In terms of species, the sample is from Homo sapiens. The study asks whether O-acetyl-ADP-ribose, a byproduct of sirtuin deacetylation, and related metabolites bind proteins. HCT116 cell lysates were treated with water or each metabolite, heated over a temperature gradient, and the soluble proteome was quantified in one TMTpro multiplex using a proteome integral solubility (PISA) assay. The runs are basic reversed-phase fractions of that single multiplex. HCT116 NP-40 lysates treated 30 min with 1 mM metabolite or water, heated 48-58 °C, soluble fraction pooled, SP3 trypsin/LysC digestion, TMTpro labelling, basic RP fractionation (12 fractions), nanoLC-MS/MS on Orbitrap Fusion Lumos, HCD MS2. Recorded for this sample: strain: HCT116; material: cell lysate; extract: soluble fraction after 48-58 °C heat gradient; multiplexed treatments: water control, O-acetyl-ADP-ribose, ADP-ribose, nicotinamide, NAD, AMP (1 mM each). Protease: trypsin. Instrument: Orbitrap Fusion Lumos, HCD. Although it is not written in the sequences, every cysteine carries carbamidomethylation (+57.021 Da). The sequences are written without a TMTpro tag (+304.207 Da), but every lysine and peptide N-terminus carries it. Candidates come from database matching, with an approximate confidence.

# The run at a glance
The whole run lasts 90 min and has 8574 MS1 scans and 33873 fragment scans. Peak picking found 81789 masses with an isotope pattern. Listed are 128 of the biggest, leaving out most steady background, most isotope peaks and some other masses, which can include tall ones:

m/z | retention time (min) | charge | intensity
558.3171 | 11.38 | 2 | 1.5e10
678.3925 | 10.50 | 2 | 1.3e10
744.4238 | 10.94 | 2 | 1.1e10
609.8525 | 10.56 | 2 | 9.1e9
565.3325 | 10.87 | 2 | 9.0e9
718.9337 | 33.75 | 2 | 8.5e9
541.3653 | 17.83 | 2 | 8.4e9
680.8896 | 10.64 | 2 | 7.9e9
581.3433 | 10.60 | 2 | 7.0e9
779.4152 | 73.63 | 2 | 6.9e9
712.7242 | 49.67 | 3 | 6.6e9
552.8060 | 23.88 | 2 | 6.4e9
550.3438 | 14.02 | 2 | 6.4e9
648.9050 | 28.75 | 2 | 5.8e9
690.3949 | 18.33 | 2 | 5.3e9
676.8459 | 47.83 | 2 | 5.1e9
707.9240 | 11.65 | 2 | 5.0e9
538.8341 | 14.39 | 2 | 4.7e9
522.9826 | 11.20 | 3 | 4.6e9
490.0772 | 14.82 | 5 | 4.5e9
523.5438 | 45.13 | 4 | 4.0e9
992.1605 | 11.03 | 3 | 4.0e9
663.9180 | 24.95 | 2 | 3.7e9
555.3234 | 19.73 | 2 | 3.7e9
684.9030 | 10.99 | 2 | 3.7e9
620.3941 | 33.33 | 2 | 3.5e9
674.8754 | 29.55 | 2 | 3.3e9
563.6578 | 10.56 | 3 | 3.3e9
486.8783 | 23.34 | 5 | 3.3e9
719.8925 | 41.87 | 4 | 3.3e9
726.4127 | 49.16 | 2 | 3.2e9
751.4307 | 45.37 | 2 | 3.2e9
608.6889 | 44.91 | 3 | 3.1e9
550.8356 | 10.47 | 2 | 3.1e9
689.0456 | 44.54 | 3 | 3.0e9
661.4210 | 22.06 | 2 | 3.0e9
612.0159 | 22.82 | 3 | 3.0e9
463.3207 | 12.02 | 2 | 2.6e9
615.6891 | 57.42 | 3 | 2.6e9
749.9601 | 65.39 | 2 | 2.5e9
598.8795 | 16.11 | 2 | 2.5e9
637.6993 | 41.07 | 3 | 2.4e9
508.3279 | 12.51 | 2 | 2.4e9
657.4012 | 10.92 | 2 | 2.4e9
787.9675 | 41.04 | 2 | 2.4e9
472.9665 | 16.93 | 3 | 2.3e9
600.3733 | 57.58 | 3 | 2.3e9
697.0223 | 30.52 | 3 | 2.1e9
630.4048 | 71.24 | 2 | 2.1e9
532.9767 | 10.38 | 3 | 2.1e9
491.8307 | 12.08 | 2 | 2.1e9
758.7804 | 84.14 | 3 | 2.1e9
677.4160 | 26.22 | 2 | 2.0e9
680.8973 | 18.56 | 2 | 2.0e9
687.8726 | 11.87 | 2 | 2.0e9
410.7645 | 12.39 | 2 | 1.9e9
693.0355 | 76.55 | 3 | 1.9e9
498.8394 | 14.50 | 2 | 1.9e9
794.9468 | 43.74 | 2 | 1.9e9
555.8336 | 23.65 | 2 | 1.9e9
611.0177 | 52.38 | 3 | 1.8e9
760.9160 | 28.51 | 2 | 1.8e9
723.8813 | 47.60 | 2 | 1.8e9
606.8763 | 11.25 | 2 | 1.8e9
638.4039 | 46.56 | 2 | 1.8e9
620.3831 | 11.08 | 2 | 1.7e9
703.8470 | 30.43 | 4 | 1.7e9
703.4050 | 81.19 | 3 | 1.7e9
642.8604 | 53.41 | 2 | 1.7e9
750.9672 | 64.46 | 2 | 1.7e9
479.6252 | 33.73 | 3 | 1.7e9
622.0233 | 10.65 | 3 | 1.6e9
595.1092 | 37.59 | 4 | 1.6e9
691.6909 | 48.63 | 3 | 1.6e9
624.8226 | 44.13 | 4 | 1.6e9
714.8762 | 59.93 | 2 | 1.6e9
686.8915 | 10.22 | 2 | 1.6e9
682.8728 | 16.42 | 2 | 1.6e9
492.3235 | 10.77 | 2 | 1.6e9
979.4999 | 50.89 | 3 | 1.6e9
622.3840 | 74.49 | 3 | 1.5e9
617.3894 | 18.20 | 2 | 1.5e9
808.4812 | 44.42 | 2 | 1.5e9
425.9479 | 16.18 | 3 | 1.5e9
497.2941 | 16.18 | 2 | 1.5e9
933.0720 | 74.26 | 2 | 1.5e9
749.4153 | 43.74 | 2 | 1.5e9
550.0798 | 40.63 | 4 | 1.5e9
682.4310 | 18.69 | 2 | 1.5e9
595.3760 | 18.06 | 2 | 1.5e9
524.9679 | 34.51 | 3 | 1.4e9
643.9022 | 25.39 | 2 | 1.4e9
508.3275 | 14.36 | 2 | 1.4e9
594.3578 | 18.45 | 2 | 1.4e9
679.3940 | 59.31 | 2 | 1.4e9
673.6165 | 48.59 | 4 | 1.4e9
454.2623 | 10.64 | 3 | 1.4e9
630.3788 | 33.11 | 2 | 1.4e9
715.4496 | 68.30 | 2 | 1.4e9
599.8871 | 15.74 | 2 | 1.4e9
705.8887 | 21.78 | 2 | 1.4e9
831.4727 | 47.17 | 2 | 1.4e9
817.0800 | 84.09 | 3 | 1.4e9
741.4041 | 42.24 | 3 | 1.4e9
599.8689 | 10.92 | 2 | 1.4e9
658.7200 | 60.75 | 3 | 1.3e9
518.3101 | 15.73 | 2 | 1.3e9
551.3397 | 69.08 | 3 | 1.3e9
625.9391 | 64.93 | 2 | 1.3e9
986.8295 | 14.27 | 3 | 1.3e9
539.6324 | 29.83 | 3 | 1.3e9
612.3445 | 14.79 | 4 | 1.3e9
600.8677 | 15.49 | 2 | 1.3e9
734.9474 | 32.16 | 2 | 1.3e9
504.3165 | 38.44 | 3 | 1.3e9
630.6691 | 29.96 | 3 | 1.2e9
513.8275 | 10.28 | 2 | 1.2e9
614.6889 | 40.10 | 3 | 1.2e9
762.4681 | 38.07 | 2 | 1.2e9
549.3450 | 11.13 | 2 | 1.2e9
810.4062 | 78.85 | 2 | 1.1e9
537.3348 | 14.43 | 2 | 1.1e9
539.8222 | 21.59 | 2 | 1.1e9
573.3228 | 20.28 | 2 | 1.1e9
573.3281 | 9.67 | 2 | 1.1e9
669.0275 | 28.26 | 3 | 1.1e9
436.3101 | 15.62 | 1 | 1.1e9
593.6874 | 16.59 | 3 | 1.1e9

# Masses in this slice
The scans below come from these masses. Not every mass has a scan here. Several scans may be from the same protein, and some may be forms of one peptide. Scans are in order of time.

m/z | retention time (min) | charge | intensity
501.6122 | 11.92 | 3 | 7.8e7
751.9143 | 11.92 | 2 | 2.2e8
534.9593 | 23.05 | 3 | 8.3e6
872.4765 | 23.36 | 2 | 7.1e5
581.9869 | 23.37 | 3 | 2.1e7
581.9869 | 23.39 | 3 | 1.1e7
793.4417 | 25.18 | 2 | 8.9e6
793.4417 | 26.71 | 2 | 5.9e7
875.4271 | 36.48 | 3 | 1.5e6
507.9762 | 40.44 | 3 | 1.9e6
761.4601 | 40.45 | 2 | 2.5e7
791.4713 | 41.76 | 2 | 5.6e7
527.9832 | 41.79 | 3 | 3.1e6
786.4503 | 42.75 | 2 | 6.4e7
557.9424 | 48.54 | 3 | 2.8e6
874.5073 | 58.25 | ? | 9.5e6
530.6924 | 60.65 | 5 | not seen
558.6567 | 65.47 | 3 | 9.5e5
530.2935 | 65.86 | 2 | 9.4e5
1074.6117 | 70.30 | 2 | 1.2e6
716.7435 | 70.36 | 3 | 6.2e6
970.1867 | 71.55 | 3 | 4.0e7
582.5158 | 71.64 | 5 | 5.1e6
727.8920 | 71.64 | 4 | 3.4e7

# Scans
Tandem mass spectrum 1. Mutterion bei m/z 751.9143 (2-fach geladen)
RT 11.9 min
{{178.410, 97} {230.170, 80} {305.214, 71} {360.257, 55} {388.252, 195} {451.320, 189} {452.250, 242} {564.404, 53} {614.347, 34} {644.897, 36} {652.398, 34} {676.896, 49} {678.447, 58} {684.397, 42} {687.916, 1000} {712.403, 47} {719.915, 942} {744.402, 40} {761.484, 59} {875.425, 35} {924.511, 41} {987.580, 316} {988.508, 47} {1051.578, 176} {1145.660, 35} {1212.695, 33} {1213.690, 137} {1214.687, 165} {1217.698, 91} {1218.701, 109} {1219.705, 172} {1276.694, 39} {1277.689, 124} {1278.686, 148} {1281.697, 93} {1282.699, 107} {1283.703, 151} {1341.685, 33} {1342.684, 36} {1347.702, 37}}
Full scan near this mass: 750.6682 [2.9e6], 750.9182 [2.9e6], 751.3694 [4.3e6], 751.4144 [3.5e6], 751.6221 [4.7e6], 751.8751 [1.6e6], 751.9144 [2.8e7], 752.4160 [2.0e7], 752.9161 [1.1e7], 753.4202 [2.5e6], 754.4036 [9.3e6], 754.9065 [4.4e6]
Best hit: M(+15.99)PEM(+15.99)NIK (0.90)
Protein: Neuroblast differentiation-associated protein AHNAK (AHNAK, Q09666)
Annotation:
  719.92 precursor-CH4SO(2+)
  987.58 y6-CH4SO
  452.25 b1
  451.32 y1
  1051.58 y6
  305.21 intact tag
  761.48 y4-CH4SO
  678.45 y3
  564.40 y2
  988.51 b6-CH4SO
  875.43 b5-CH4SO
  614.35 b3-CH4SO

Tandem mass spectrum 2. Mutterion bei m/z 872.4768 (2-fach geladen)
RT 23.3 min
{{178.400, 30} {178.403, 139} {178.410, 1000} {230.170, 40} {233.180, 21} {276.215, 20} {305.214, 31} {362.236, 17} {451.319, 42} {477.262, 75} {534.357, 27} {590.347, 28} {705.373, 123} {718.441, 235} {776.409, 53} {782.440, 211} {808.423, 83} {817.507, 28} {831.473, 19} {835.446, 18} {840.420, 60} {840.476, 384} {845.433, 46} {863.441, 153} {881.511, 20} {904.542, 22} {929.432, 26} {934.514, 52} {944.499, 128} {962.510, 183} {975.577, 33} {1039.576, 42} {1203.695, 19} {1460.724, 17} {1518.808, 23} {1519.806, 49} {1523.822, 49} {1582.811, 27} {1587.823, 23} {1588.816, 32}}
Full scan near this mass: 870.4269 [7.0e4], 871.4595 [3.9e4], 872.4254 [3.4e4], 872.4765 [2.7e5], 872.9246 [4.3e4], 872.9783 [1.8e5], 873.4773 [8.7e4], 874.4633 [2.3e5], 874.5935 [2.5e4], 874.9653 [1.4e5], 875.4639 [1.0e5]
Best hit: GDLDASVPSM(+15.99)K (0.99)
Protein: Neuroblast differentiation-associated protein AHNAK (AHNAK, Q09666)
Annotation:
  840.48 precursor-CH4SO(2+)
  718.44 y4-CH4SO
  782.44 y4
  962.51 b7
  863.44 b6
  944.50 b7-H2O
  705.37 b4
  477.26 b2
  776.41 b5
  934.51 a7
  845.43 b6-H2O
  451.32 y1
  1039.58 y7
  975.58 y7-CH4SO
  305.21 intact tag
  817.51 y5-CH4SO
  590.35 b3
  534.36 y2-CH4SO
  904.54 y6-CH4SO
  881.51 y5
  1203.70 y9-CH4SO
  835.45 a6
  362.24 b1

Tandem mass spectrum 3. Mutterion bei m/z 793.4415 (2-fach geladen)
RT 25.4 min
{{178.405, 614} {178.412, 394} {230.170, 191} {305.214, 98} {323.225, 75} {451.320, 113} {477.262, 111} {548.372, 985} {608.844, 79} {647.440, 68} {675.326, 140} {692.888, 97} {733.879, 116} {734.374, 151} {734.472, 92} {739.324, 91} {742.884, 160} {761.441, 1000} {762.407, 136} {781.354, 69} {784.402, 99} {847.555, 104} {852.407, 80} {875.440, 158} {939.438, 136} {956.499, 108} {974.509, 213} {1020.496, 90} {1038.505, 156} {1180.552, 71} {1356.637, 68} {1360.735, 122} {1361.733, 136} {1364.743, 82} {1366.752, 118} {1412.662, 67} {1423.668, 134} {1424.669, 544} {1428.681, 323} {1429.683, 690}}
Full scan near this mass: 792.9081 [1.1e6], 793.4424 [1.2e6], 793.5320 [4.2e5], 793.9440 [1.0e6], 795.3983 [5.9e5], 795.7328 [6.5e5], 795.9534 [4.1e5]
Best hit: GDM(+15.99)DISVPK (0.99)
Protein: Neuroblast differentiation-associated protein AHNAK (AHNAK, Q09666)
Annotation:
  761.44 precursor-CH4SO(2+)
  548.37 y2
  974.51 b7-CH4SO
  875.44 b6-CH4SO
  1038.51 b7
  675.33 b4-CH4SO
  939.44 b6
  451.32 y1
  477.26 b2
  847.56 y5
  305.21 intact tag
  734.47 y4
  739.32 b4
  1020.50 b7-H2O
  852.41 b5
  647.44 y3

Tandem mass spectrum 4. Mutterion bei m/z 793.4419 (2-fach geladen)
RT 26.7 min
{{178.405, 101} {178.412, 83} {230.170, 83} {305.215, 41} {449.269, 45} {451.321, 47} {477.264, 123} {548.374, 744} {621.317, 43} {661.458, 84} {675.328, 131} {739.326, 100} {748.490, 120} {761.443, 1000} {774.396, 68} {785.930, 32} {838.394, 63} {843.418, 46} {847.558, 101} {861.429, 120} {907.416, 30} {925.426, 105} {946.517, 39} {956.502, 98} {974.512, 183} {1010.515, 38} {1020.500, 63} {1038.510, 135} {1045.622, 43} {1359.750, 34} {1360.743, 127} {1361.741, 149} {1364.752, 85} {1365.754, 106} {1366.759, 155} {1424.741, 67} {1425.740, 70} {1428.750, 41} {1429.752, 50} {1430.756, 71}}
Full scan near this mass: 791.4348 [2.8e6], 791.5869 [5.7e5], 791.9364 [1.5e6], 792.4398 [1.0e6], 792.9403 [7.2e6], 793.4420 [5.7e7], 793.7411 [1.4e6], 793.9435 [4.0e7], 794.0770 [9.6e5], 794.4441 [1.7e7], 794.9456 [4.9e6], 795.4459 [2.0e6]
Best hit: GDM(+15.99)DVSLPK (0.99)
Protein: Neuroblast differentiation-associated protein AHNAK (AHNAK, Q09666)
Annotation:
  761.44 precursor-CH4SO(2+)
  548.37 y2
  974.51 b7-CH4SO
  1038.51 b7
  675.33 b4-CH4SO
  477.26 b2
  748.49 y4
  861.43 b6-CH4SO
  925.43 b6
  847.56 y5
  739.33 b4
  661.46 y3
  774.40 b5-CH4SO
  838.39 b5
  1020.50 b7-H2O
  451.32 y1
  449.27 a2
  1045.62 y7-CH4SO
  305.22 intact tag
  1010.52 a7
  907.42 b6-H2O

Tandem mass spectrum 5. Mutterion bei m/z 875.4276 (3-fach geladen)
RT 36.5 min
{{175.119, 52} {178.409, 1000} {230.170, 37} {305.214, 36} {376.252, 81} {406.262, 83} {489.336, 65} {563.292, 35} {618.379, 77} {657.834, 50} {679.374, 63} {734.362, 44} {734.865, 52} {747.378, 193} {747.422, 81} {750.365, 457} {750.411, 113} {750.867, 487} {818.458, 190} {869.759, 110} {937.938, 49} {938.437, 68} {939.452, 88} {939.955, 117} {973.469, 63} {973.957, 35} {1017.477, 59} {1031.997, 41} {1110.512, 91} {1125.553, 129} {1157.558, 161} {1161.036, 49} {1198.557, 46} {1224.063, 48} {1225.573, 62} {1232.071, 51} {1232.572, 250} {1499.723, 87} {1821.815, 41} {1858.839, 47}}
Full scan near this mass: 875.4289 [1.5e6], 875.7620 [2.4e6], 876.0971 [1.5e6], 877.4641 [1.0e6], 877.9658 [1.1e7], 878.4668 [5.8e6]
Best hit: TWSAPYDGERPSPEPSPFGSR (0.90)
Protein: FHF complex subunit HOOK-interacting protein 1B (FHIP1B, Q8N612)
Annotation:
  750.87 y14(2+)+i
  750.37 y14(2+)
  747.38 y7
  1157.56 y11
  1125.55 b7
  939.96 b14(2+)+i
  750.41 b4
  869.76 precursor-NH3(3+)
  939.45 b14(2+)
  1499.72 y14
  406.26 b1
  938.44 y17(2+)+i
  679.37 b3
  973.47 y9
  1225.57 b20(2+)
  175.12 y1
  734.87 b10(2+)+i
  937.94 y17(2+)
  734.36 b10(2+)
  305.21 intact tag
  563.29 y5

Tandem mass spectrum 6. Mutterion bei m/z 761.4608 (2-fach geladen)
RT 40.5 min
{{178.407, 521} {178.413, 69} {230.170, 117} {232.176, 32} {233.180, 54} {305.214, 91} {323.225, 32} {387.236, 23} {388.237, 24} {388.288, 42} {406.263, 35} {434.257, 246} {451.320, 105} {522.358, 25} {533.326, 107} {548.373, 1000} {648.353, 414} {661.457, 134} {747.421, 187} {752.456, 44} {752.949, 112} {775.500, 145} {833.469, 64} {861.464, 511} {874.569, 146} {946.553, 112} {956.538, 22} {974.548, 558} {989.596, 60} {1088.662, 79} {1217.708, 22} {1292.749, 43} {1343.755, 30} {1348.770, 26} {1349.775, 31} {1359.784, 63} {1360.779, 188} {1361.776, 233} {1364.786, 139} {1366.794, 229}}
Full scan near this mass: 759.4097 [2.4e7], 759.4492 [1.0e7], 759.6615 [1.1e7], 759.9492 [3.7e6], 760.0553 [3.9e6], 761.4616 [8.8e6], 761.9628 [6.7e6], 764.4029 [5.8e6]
Best hit: EVDVNLPK (0.99)
Protein: Neuroblast differentiation-associated protein AHNAK (AHNAK, Q09666)
Annotation:
  548.37 y2
  974.55 b6
  861.46 b5
  648.35 b3
  434.26 b1
  747.42 b4
  874.57 y5
  775.50 y4
  661.46 y3
  752.95 precursor-NH3(2+)
  946.55 a6
  533.33 b2
  451.32 y1
  305.21 intact tag
  1088.66 y7
  833.47 a5
  989.60 y6
  752.46 precursor-H2O(2+)
  406.26 a1
  956.54 b6-H2O

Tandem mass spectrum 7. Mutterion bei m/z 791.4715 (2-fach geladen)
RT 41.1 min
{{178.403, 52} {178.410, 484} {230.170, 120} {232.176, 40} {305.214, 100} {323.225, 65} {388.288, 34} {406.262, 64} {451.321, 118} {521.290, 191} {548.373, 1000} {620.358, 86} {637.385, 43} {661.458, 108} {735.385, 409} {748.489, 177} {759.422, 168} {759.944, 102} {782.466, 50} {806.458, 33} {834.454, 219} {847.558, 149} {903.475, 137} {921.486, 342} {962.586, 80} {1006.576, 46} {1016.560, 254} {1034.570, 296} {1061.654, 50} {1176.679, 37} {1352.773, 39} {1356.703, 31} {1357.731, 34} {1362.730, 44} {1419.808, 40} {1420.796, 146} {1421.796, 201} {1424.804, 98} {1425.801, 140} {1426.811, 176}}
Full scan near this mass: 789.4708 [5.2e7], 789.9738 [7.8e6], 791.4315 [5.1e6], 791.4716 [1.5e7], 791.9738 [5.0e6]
Best hit: TDVDVSLPK (0.99)
Protein: Neuroblast differentiation-associated protein AHNAK (AHNAK, Q09666)
Annotation:
  548.37 y2
  735.39 b4
  921.49 b6
  1034.57 b7
  1016.56 b7-H2O
  834.45 b5
  521.29 b2
  748.49 y4
  847.56 y5
  903.48 b6-H2O
  451.32 y1
  661.46 y3
  305.21 intact tag
  620.36 b3
  962.59 y6
  406.26 b1
  1061.65 y7
  782.47 precursor-H2O(2+)
  1006.58 a7
  1176.68 y8
  806.46 a5

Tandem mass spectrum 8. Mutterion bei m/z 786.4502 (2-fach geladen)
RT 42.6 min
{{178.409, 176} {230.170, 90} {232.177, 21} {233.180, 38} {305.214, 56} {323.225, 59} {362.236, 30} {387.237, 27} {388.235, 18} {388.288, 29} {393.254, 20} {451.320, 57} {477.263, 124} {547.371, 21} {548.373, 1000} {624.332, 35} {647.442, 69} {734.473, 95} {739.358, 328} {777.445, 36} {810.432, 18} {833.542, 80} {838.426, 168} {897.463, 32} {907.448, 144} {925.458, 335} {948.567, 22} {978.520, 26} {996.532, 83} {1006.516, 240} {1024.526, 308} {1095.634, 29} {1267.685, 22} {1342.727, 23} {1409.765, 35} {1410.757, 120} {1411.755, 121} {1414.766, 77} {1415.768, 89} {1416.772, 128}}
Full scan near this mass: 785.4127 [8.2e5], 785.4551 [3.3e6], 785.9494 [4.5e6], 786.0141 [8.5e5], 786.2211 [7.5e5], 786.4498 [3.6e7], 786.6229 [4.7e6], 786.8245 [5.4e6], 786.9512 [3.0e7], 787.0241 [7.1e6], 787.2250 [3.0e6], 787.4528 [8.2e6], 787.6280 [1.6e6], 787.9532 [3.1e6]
Best hit: GDFDVSVPK (0.99)
Protein: Neuroblast differentiation-associated protein AHNAK (AHNAK, Q09666)
Annotation:
  548.37 y2
  925.46 b6
  739.36 b4
  1024.53 b7
  1006.52 b7-H2O
  838.43 b5
  907.45 b6-H2O
  477.26 b2
  734.47 y4
  996.53 a7
  833.54 y5
  647.44 y3
  451.32 y1
  305.21 intact tag
  777.45 precursor-H2O(2+)
  624.33 b3
  897.46 a6
  362.24 b1
  1095.63 y7
  948.57 y6
  810.43 a5

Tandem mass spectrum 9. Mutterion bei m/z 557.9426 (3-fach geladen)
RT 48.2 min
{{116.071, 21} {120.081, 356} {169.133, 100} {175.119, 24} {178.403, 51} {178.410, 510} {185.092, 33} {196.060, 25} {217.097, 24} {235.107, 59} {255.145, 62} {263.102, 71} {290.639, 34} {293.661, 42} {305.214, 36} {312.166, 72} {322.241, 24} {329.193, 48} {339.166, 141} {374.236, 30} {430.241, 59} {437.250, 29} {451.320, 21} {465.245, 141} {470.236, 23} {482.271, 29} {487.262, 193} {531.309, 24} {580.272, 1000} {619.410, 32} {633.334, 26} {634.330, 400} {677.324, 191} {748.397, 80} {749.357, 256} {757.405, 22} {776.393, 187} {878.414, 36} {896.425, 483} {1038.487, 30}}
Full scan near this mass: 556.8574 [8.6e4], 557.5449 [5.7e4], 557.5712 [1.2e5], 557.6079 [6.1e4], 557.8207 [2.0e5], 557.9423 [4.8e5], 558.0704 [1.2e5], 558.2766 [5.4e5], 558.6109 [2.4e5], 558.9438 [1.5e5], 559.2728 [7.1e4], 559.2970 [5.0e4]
Best hit: CDPVFDFGTGPR (0.99)
Protein: Eukaryotic translation initiation factor 2A (EIF2A, Q9BY44)
Annotation:
  580.27 b2
  896.43 y8
  634.33 y6
  120.08 imm(F)
  749.36 y7
  487.26 y5
  677.32 b3
  776.39 b4
  465.25 b1
  748.40 a4
  312.17 y3-NH3
  263.10 int FD
  255.15 y2-NH3
  235.11 int FD-CO
  430.24 y4
  329.19 y3
  305.21 intact tag
  878.41 y8-H2O
  1038.49 b6
  437.25 a1
  175.12 y1
  470.24 y5-NH3

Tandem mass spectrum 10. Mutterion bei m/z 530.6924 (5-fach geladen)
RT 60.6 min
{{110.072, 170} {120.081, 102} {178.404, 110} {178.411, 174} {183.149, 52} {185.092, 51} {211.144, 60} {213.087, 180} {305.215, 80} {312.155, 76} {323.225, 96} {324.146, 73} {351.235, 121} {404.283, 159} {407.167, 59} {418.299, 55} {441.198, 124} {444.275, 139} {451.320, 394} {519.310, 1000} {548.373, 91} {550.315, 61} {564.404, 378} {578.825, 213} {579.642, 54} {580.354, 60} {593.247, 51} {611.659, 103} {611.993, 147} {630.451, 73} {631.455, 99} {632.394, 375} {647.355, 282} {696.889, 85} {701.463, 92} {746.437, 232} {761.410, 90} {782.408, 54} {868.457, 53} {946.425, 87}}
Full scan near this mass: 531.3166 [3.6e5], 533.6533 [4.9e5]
Best hit: VDINAPDVEVHGPDWHLK (0.99)
Protein: Neuroblast differentiation-associated protein AHNAK (AHNAK, Q09666)
Annotation:
  519.31 b2
  451.32 y1
  564.40 y2
  632.39 b3
  647.36 y8(2+)
  746.44 b4
  578.83 y7(2+)
  213.09 int PD
  110.07 imm(H)
  404.28 b1
  611.99 y13(3+)+i
  444.28 y4(2+)
  441.20 int PDVE
  351.24 y3(2+)
  611.66 y13(3+)
  701.46 y3
  761.41 y10(2+)
  696.89 y9(2+)
  305.22 intact tag
  312.16 int PDV
  324.15 int WH
  550.32 y6(2+)
  407.17 int HGPD
  868.46 y12(2+)
  185.09 int PD-CO

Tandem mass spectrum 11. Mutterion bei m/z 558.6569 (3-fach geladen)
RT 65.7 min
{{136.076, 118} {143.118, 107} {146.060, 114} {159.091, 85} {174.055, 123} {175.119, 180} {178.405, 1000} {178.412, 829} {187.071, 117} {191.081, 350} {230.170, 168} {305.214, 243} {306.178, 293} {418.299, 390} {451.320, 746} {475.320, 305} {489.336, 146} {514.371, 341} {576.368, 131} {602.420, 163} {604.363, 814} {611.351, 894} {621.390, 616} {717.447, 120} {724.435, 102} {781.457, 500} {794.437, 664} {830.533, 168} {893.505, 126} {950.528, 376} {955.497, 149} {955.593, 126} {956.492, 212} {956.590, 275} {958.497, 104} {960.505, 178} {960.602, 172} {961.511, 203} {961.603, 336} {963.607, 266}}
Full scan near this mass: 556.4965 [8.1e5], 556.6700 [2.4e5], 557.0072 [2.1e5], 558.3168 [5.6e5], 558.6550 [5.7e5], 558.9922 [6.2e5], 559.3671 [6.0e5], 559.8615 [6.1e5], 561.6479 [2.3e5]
Best hit: LGEW(+3.99)VGLCK (0.90)
Protein: Small ribosomal subunit protein eS12 (RPS12, P25398)
Annotation:
  611.35 y2
  604.36 b3
  451.32 y1
  794.44 b4
  781.46 y4
  418.30 b1
  950.53 b6
  475.32 b2
  306.18 y2(2+)
  305.21 intact tag
  576.37 a3
  893.51 b5
  187.07 int GE
  724.44 y3
  159.09 imm(W)

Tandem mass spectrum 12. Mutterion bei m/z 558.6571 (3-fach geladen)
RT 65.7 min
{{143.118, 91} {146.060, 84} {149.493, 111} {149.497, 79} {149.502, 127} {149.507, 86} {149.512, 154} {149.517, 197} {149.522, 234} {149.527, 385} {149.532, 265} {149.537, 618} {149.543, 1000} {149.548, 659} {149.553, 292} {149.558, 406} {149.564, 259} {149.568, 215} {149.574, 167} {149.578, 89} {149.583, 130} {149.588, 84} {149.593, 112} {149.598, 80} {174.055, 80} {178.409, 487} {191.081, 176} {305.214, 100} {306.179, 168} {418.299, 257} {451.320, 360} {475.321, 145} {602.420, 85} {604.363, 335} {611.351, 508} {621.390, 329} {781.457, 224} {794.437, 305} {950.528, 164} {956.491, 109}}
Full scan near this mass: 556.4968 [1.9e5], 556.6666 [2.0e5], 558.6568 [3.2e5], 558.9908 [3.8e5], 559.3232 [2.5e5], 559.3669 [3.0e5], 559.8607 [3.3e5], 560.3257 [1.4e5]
The same precursor as scan 11 and at about the same time. Recurring here: that scan's b2, b3, b4, b6, y1, y2, y2(2+) and y4.
Best hit: LGEW(+3.99)VGLCK (0.90)
Protein: Small ribosomal subunit protein eS12 (RPS12, P25398)
Annotation:
  611.35 y2
  451.32 y1
  604.36 b3
  794.44 b4
  418.30 b1
  781.46 y4
  306.18 y2(2+)
  950.53 b6
  475.32 b2
  305.21 intact tag

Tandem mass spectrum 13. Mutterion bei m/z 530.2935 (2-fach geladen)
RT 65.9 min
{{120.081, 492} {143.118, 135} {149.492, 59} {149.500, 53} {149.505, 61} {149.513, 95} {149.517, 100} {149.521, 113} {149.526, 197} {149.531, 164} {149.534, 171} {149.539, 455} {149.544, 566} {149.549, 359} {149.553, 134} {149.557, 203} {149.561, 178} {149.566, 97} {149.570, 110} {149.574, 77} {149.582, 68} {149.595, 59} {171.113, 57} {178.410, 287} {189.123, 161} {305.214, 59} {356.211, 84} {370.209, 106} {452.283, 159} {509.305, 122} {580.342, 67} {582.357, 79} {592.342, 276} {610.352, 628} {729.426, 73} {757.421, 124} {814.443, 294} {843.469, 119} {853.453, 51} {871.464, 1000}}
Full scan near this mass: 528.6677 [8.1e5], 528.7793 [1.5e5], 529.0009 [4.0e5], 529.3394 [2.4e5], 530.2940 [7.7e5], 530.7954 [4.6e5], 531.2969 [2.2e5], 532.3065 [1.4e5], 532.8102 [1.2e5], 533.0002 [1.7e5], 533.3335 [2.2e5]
Best hit: FGTFGGLG (0.99)
Protein: Neuroblast differentiation-associated protein AHNAK (AHNAK, Q09666)
Annotation:
  871.46 b6
  610.35 b3
  120.08 imm(F)
  814.44 b5
  592.34 b3-H2O
  189.12 y2
  452.28 b1
  757.42 b4
  509.31 b2
  843.47 a6
  582.36 a3
  729.43 a4
  305.21 intact tag
  171.11 y2-H2O
  853.45 b6-H2O

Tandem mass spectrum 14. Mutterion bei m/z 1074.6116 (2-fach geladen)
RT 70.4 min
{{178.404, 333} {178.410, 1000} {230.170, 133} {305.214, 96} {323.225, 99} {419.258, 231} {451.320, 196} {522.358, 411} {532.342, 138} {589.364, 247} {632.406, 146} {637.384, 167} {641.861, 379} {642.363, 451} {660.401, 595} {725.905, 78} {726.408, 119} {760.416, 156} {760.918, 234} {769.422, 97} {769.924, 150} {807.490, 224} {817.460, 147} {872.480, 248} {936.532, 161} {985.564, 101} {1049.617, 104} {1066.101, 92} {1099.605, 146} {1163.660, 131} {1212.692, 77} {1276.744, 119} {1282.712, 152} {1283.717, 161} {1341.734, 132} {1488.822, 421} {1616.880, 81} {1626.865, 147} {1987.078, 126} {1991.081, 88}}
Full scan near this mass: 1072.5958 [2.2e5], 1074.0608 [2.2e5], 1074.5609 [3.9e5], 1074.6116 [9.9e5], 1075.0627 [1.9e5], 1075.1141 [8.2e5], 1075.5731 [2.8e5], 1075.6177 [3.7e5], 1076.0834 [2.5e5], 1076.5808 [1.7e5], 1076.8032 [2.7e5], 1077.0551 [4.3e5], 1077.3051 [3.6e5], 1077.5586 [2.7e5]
Best hit: NLGAPDINIEGLDAK (0.99)
Protein: Neuroblast differentiation-associated protein AHNAK (AHNAK, Q09666)
Annotation:
  660.40 b4
  1488.82 y11
  522.36 y2
  872.48 b6
  589.36 b3
  419.26 b1
  807.49 y5
  451.32 y1
  637.38 y3
  936.53 y6
  1626.87 b13
  1099.61 b8
  632.41 a4
  532.34 b2
  1341.73 b10
  1163.66 y8
  1276.74 y9
  1049.62 y7
  985.56 b7
  305.21 intact tag
  1066.10 precursor-NH3(2+)
  1616.88 y13
  1212.69 b9

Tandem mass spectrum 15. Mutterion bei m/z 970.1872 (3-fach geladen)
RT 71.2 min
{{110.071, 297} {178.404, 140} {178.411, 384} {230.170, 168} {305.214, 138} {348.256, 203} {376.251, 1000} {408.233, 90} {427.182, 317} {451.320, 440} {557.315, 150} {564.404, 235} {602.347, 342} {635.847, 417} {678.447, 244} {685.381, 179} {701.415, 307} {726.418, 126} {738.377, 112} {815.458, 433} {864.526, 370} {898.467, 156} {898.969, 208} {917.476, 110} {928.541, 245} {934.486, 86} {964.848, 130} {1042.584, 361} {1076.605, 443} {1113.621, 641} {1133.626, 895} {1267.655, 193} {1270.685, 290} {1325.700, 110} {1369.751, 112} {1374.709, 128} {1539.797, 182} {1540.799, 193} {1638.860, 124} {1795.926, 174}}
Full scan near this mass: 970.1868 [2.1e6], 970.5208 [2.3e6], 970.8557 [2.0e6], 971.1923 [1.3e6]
Best hit: APEVNLNAPDVDVHGPDWNLK (0.99)
Protein: Neuroblast differentiation-associated protein AHNAK (AHNAK, Q09666)
Annotation:
  376.25 b1
  1133.63 y7
  1113.62 b8
  1076.61 y6
  451.32 y1
  815.46 b5
  635.85 y8(2+)
  864.53 y4
  1042.58 b7
  602.35 b3
  427.18 int PDVD
  701.42 b4
  110.07 imm(H)
  1270.69 y8
  928.54 b6
  678.45 y3
  564.40 y2
  898.97 y13(2+)+i
  348.26 a1
  1540.80 b12+i
  1539.80 b12
  685.38 y9(2+)
  1795.93 y13
  898.47 y13(2+)
  305.21 intact tag
  1638.86 b13
  1369.75 y9
  1325.70 b10

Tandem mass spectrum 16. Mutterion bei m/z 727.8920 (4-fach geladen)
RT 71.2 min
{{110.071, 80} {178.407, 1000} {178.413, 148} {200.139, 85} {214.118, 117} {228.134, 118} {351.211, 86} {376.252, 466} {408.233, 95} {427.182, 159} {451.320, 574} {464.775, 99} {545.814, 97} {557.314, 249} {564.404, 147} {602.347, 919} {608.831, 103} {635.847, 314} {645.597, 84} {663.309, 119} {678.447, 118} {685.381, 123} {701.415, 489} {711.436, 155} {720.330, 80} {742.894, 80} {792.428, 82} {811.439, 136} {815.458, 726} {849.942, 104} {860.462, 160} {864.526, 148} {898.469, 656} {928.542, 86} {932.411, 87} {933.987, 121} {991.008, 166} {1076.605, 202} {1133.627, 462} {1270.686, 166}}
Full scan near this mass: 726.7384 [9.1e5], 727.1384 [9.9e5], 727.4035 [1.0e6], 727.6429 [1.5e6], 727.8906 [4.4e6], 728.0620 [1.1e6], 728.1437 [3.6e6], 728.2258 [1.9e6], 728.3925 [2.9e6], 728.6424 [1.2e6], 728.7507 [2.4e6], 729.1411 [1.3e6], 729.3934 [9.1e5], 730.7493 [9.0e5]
The same neutral mass as scan 15, at another charge and at about the same time. Shared peaks include scan 15's y3, y4, y6, y7, y8, y8(2+), y9(2+) and y13(2+).
Best hit: APEVNLNAPDVDVHGPDWNLK (0.99)
Protein: Neuroblast differentiation-associated protein AHNAK (AHNAK, Q09666)
Annotation:
  602.35 b3
  815.46 b5
  898.47 y13(2+)
  451.32 y1
  701.42 b4
  376.25 b1
  1133.63 y7
  635.85 y8(2+)
  1076.61 y6
  1270.69 y8
  991.01 y15(2+)
  427.18 int PDVD
  864.53 y4
  564.40 y2
  685.38 y9(2+)
  933.99 y14(2+)
  663.31 int PDVDVH
  228.13 int NL
  678.45 y3
  214.12 int VN
  849.94 y12(2+)
  928.54 b6
  200.14 int NL-CO
  792.43 y11(2+)
  742.89 y10(2+)
  110.07 imm(H)

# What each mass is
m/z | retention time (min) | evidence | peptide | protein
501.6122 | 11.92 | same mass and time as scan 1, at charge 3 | M(+15.99)PEM(+15.99)NIK | AHNAK
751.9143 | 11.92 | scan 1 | M(+15.99)PEM(+15.99)NIK | AHNAK
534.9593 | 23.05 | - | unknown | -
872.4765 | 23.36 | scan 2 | GDLDASVPSM(+15.99)K | AHNAK
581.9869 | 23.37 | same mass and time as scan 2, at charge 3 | GDLDASVPSM(+15.99)K | AHNAK
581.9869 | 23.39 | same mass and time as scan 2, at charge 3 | GDLDASVPSM(+15.99)K | AHNAK
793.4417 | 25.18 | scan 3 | GDM(+15.99)DISVPK | AHNAK
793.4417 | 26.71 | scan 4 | GDM(+15.99)DVSLPK | AHNAK
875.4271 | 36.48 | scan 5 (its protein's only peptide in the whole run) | TWSAPYDGERPSPEPSPFGSR | FHIP1B (rests on one peptide)
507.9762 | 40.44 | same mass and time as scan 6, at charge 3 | EVDVNLPK | AHNAK
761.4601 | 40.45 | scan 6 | EVDVNLPK | AHNAK
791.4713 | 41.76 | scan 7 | TDVDVSLPK | AHNAK
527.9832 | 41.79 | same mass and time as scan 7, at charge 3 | TDVDVSLPK | AHNAK
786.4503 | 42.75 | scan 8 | GDFDVSVPK | AHNAK
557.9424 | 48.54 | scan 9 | CDPVFDFGTGPR | EIF2A
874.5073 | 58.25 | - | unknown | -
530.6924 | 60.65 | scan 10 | VDINAPDVEVHGPDWHLK | AHNAK
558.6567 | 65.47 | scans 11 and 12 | LGEW(+3.99)VGLCK | RPS12
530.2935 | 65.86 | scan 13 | FGTFGGLG | AHNAK
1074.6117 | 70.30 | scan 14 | NLGAPDINIEGLDAK | AHNAK
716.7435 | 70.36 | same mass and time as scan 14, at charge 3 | NLGAPDINIEGLDAK | AHNAK
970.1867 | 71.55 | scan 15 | APEVNLNAPDVDVHGPDWNLK | AHNAK
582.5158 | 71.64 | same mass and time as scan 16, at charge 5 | APEVNLNAPDVDVHGPDWNLK | AHNAK
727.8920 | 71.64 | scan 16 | APEVNLNAPDVDVHGPDWNLK | AHNAK

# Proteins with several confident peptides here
- Scans 1, 2, 3, 4, 6, 7, 8, 10, 13, 14, 15 and 16: 11 peptides of Neuroblast differentiation-associated protein AHNAK (AHNAK, Q09666). These scans cover residues 768-775, 808-814, 1492-1509, 1595-1603, 3107-3115, 3453-3473, 4535-4543, 4865-4873, 5167-5181, 5313-5323 and 5822-5829 of its 5890 residues.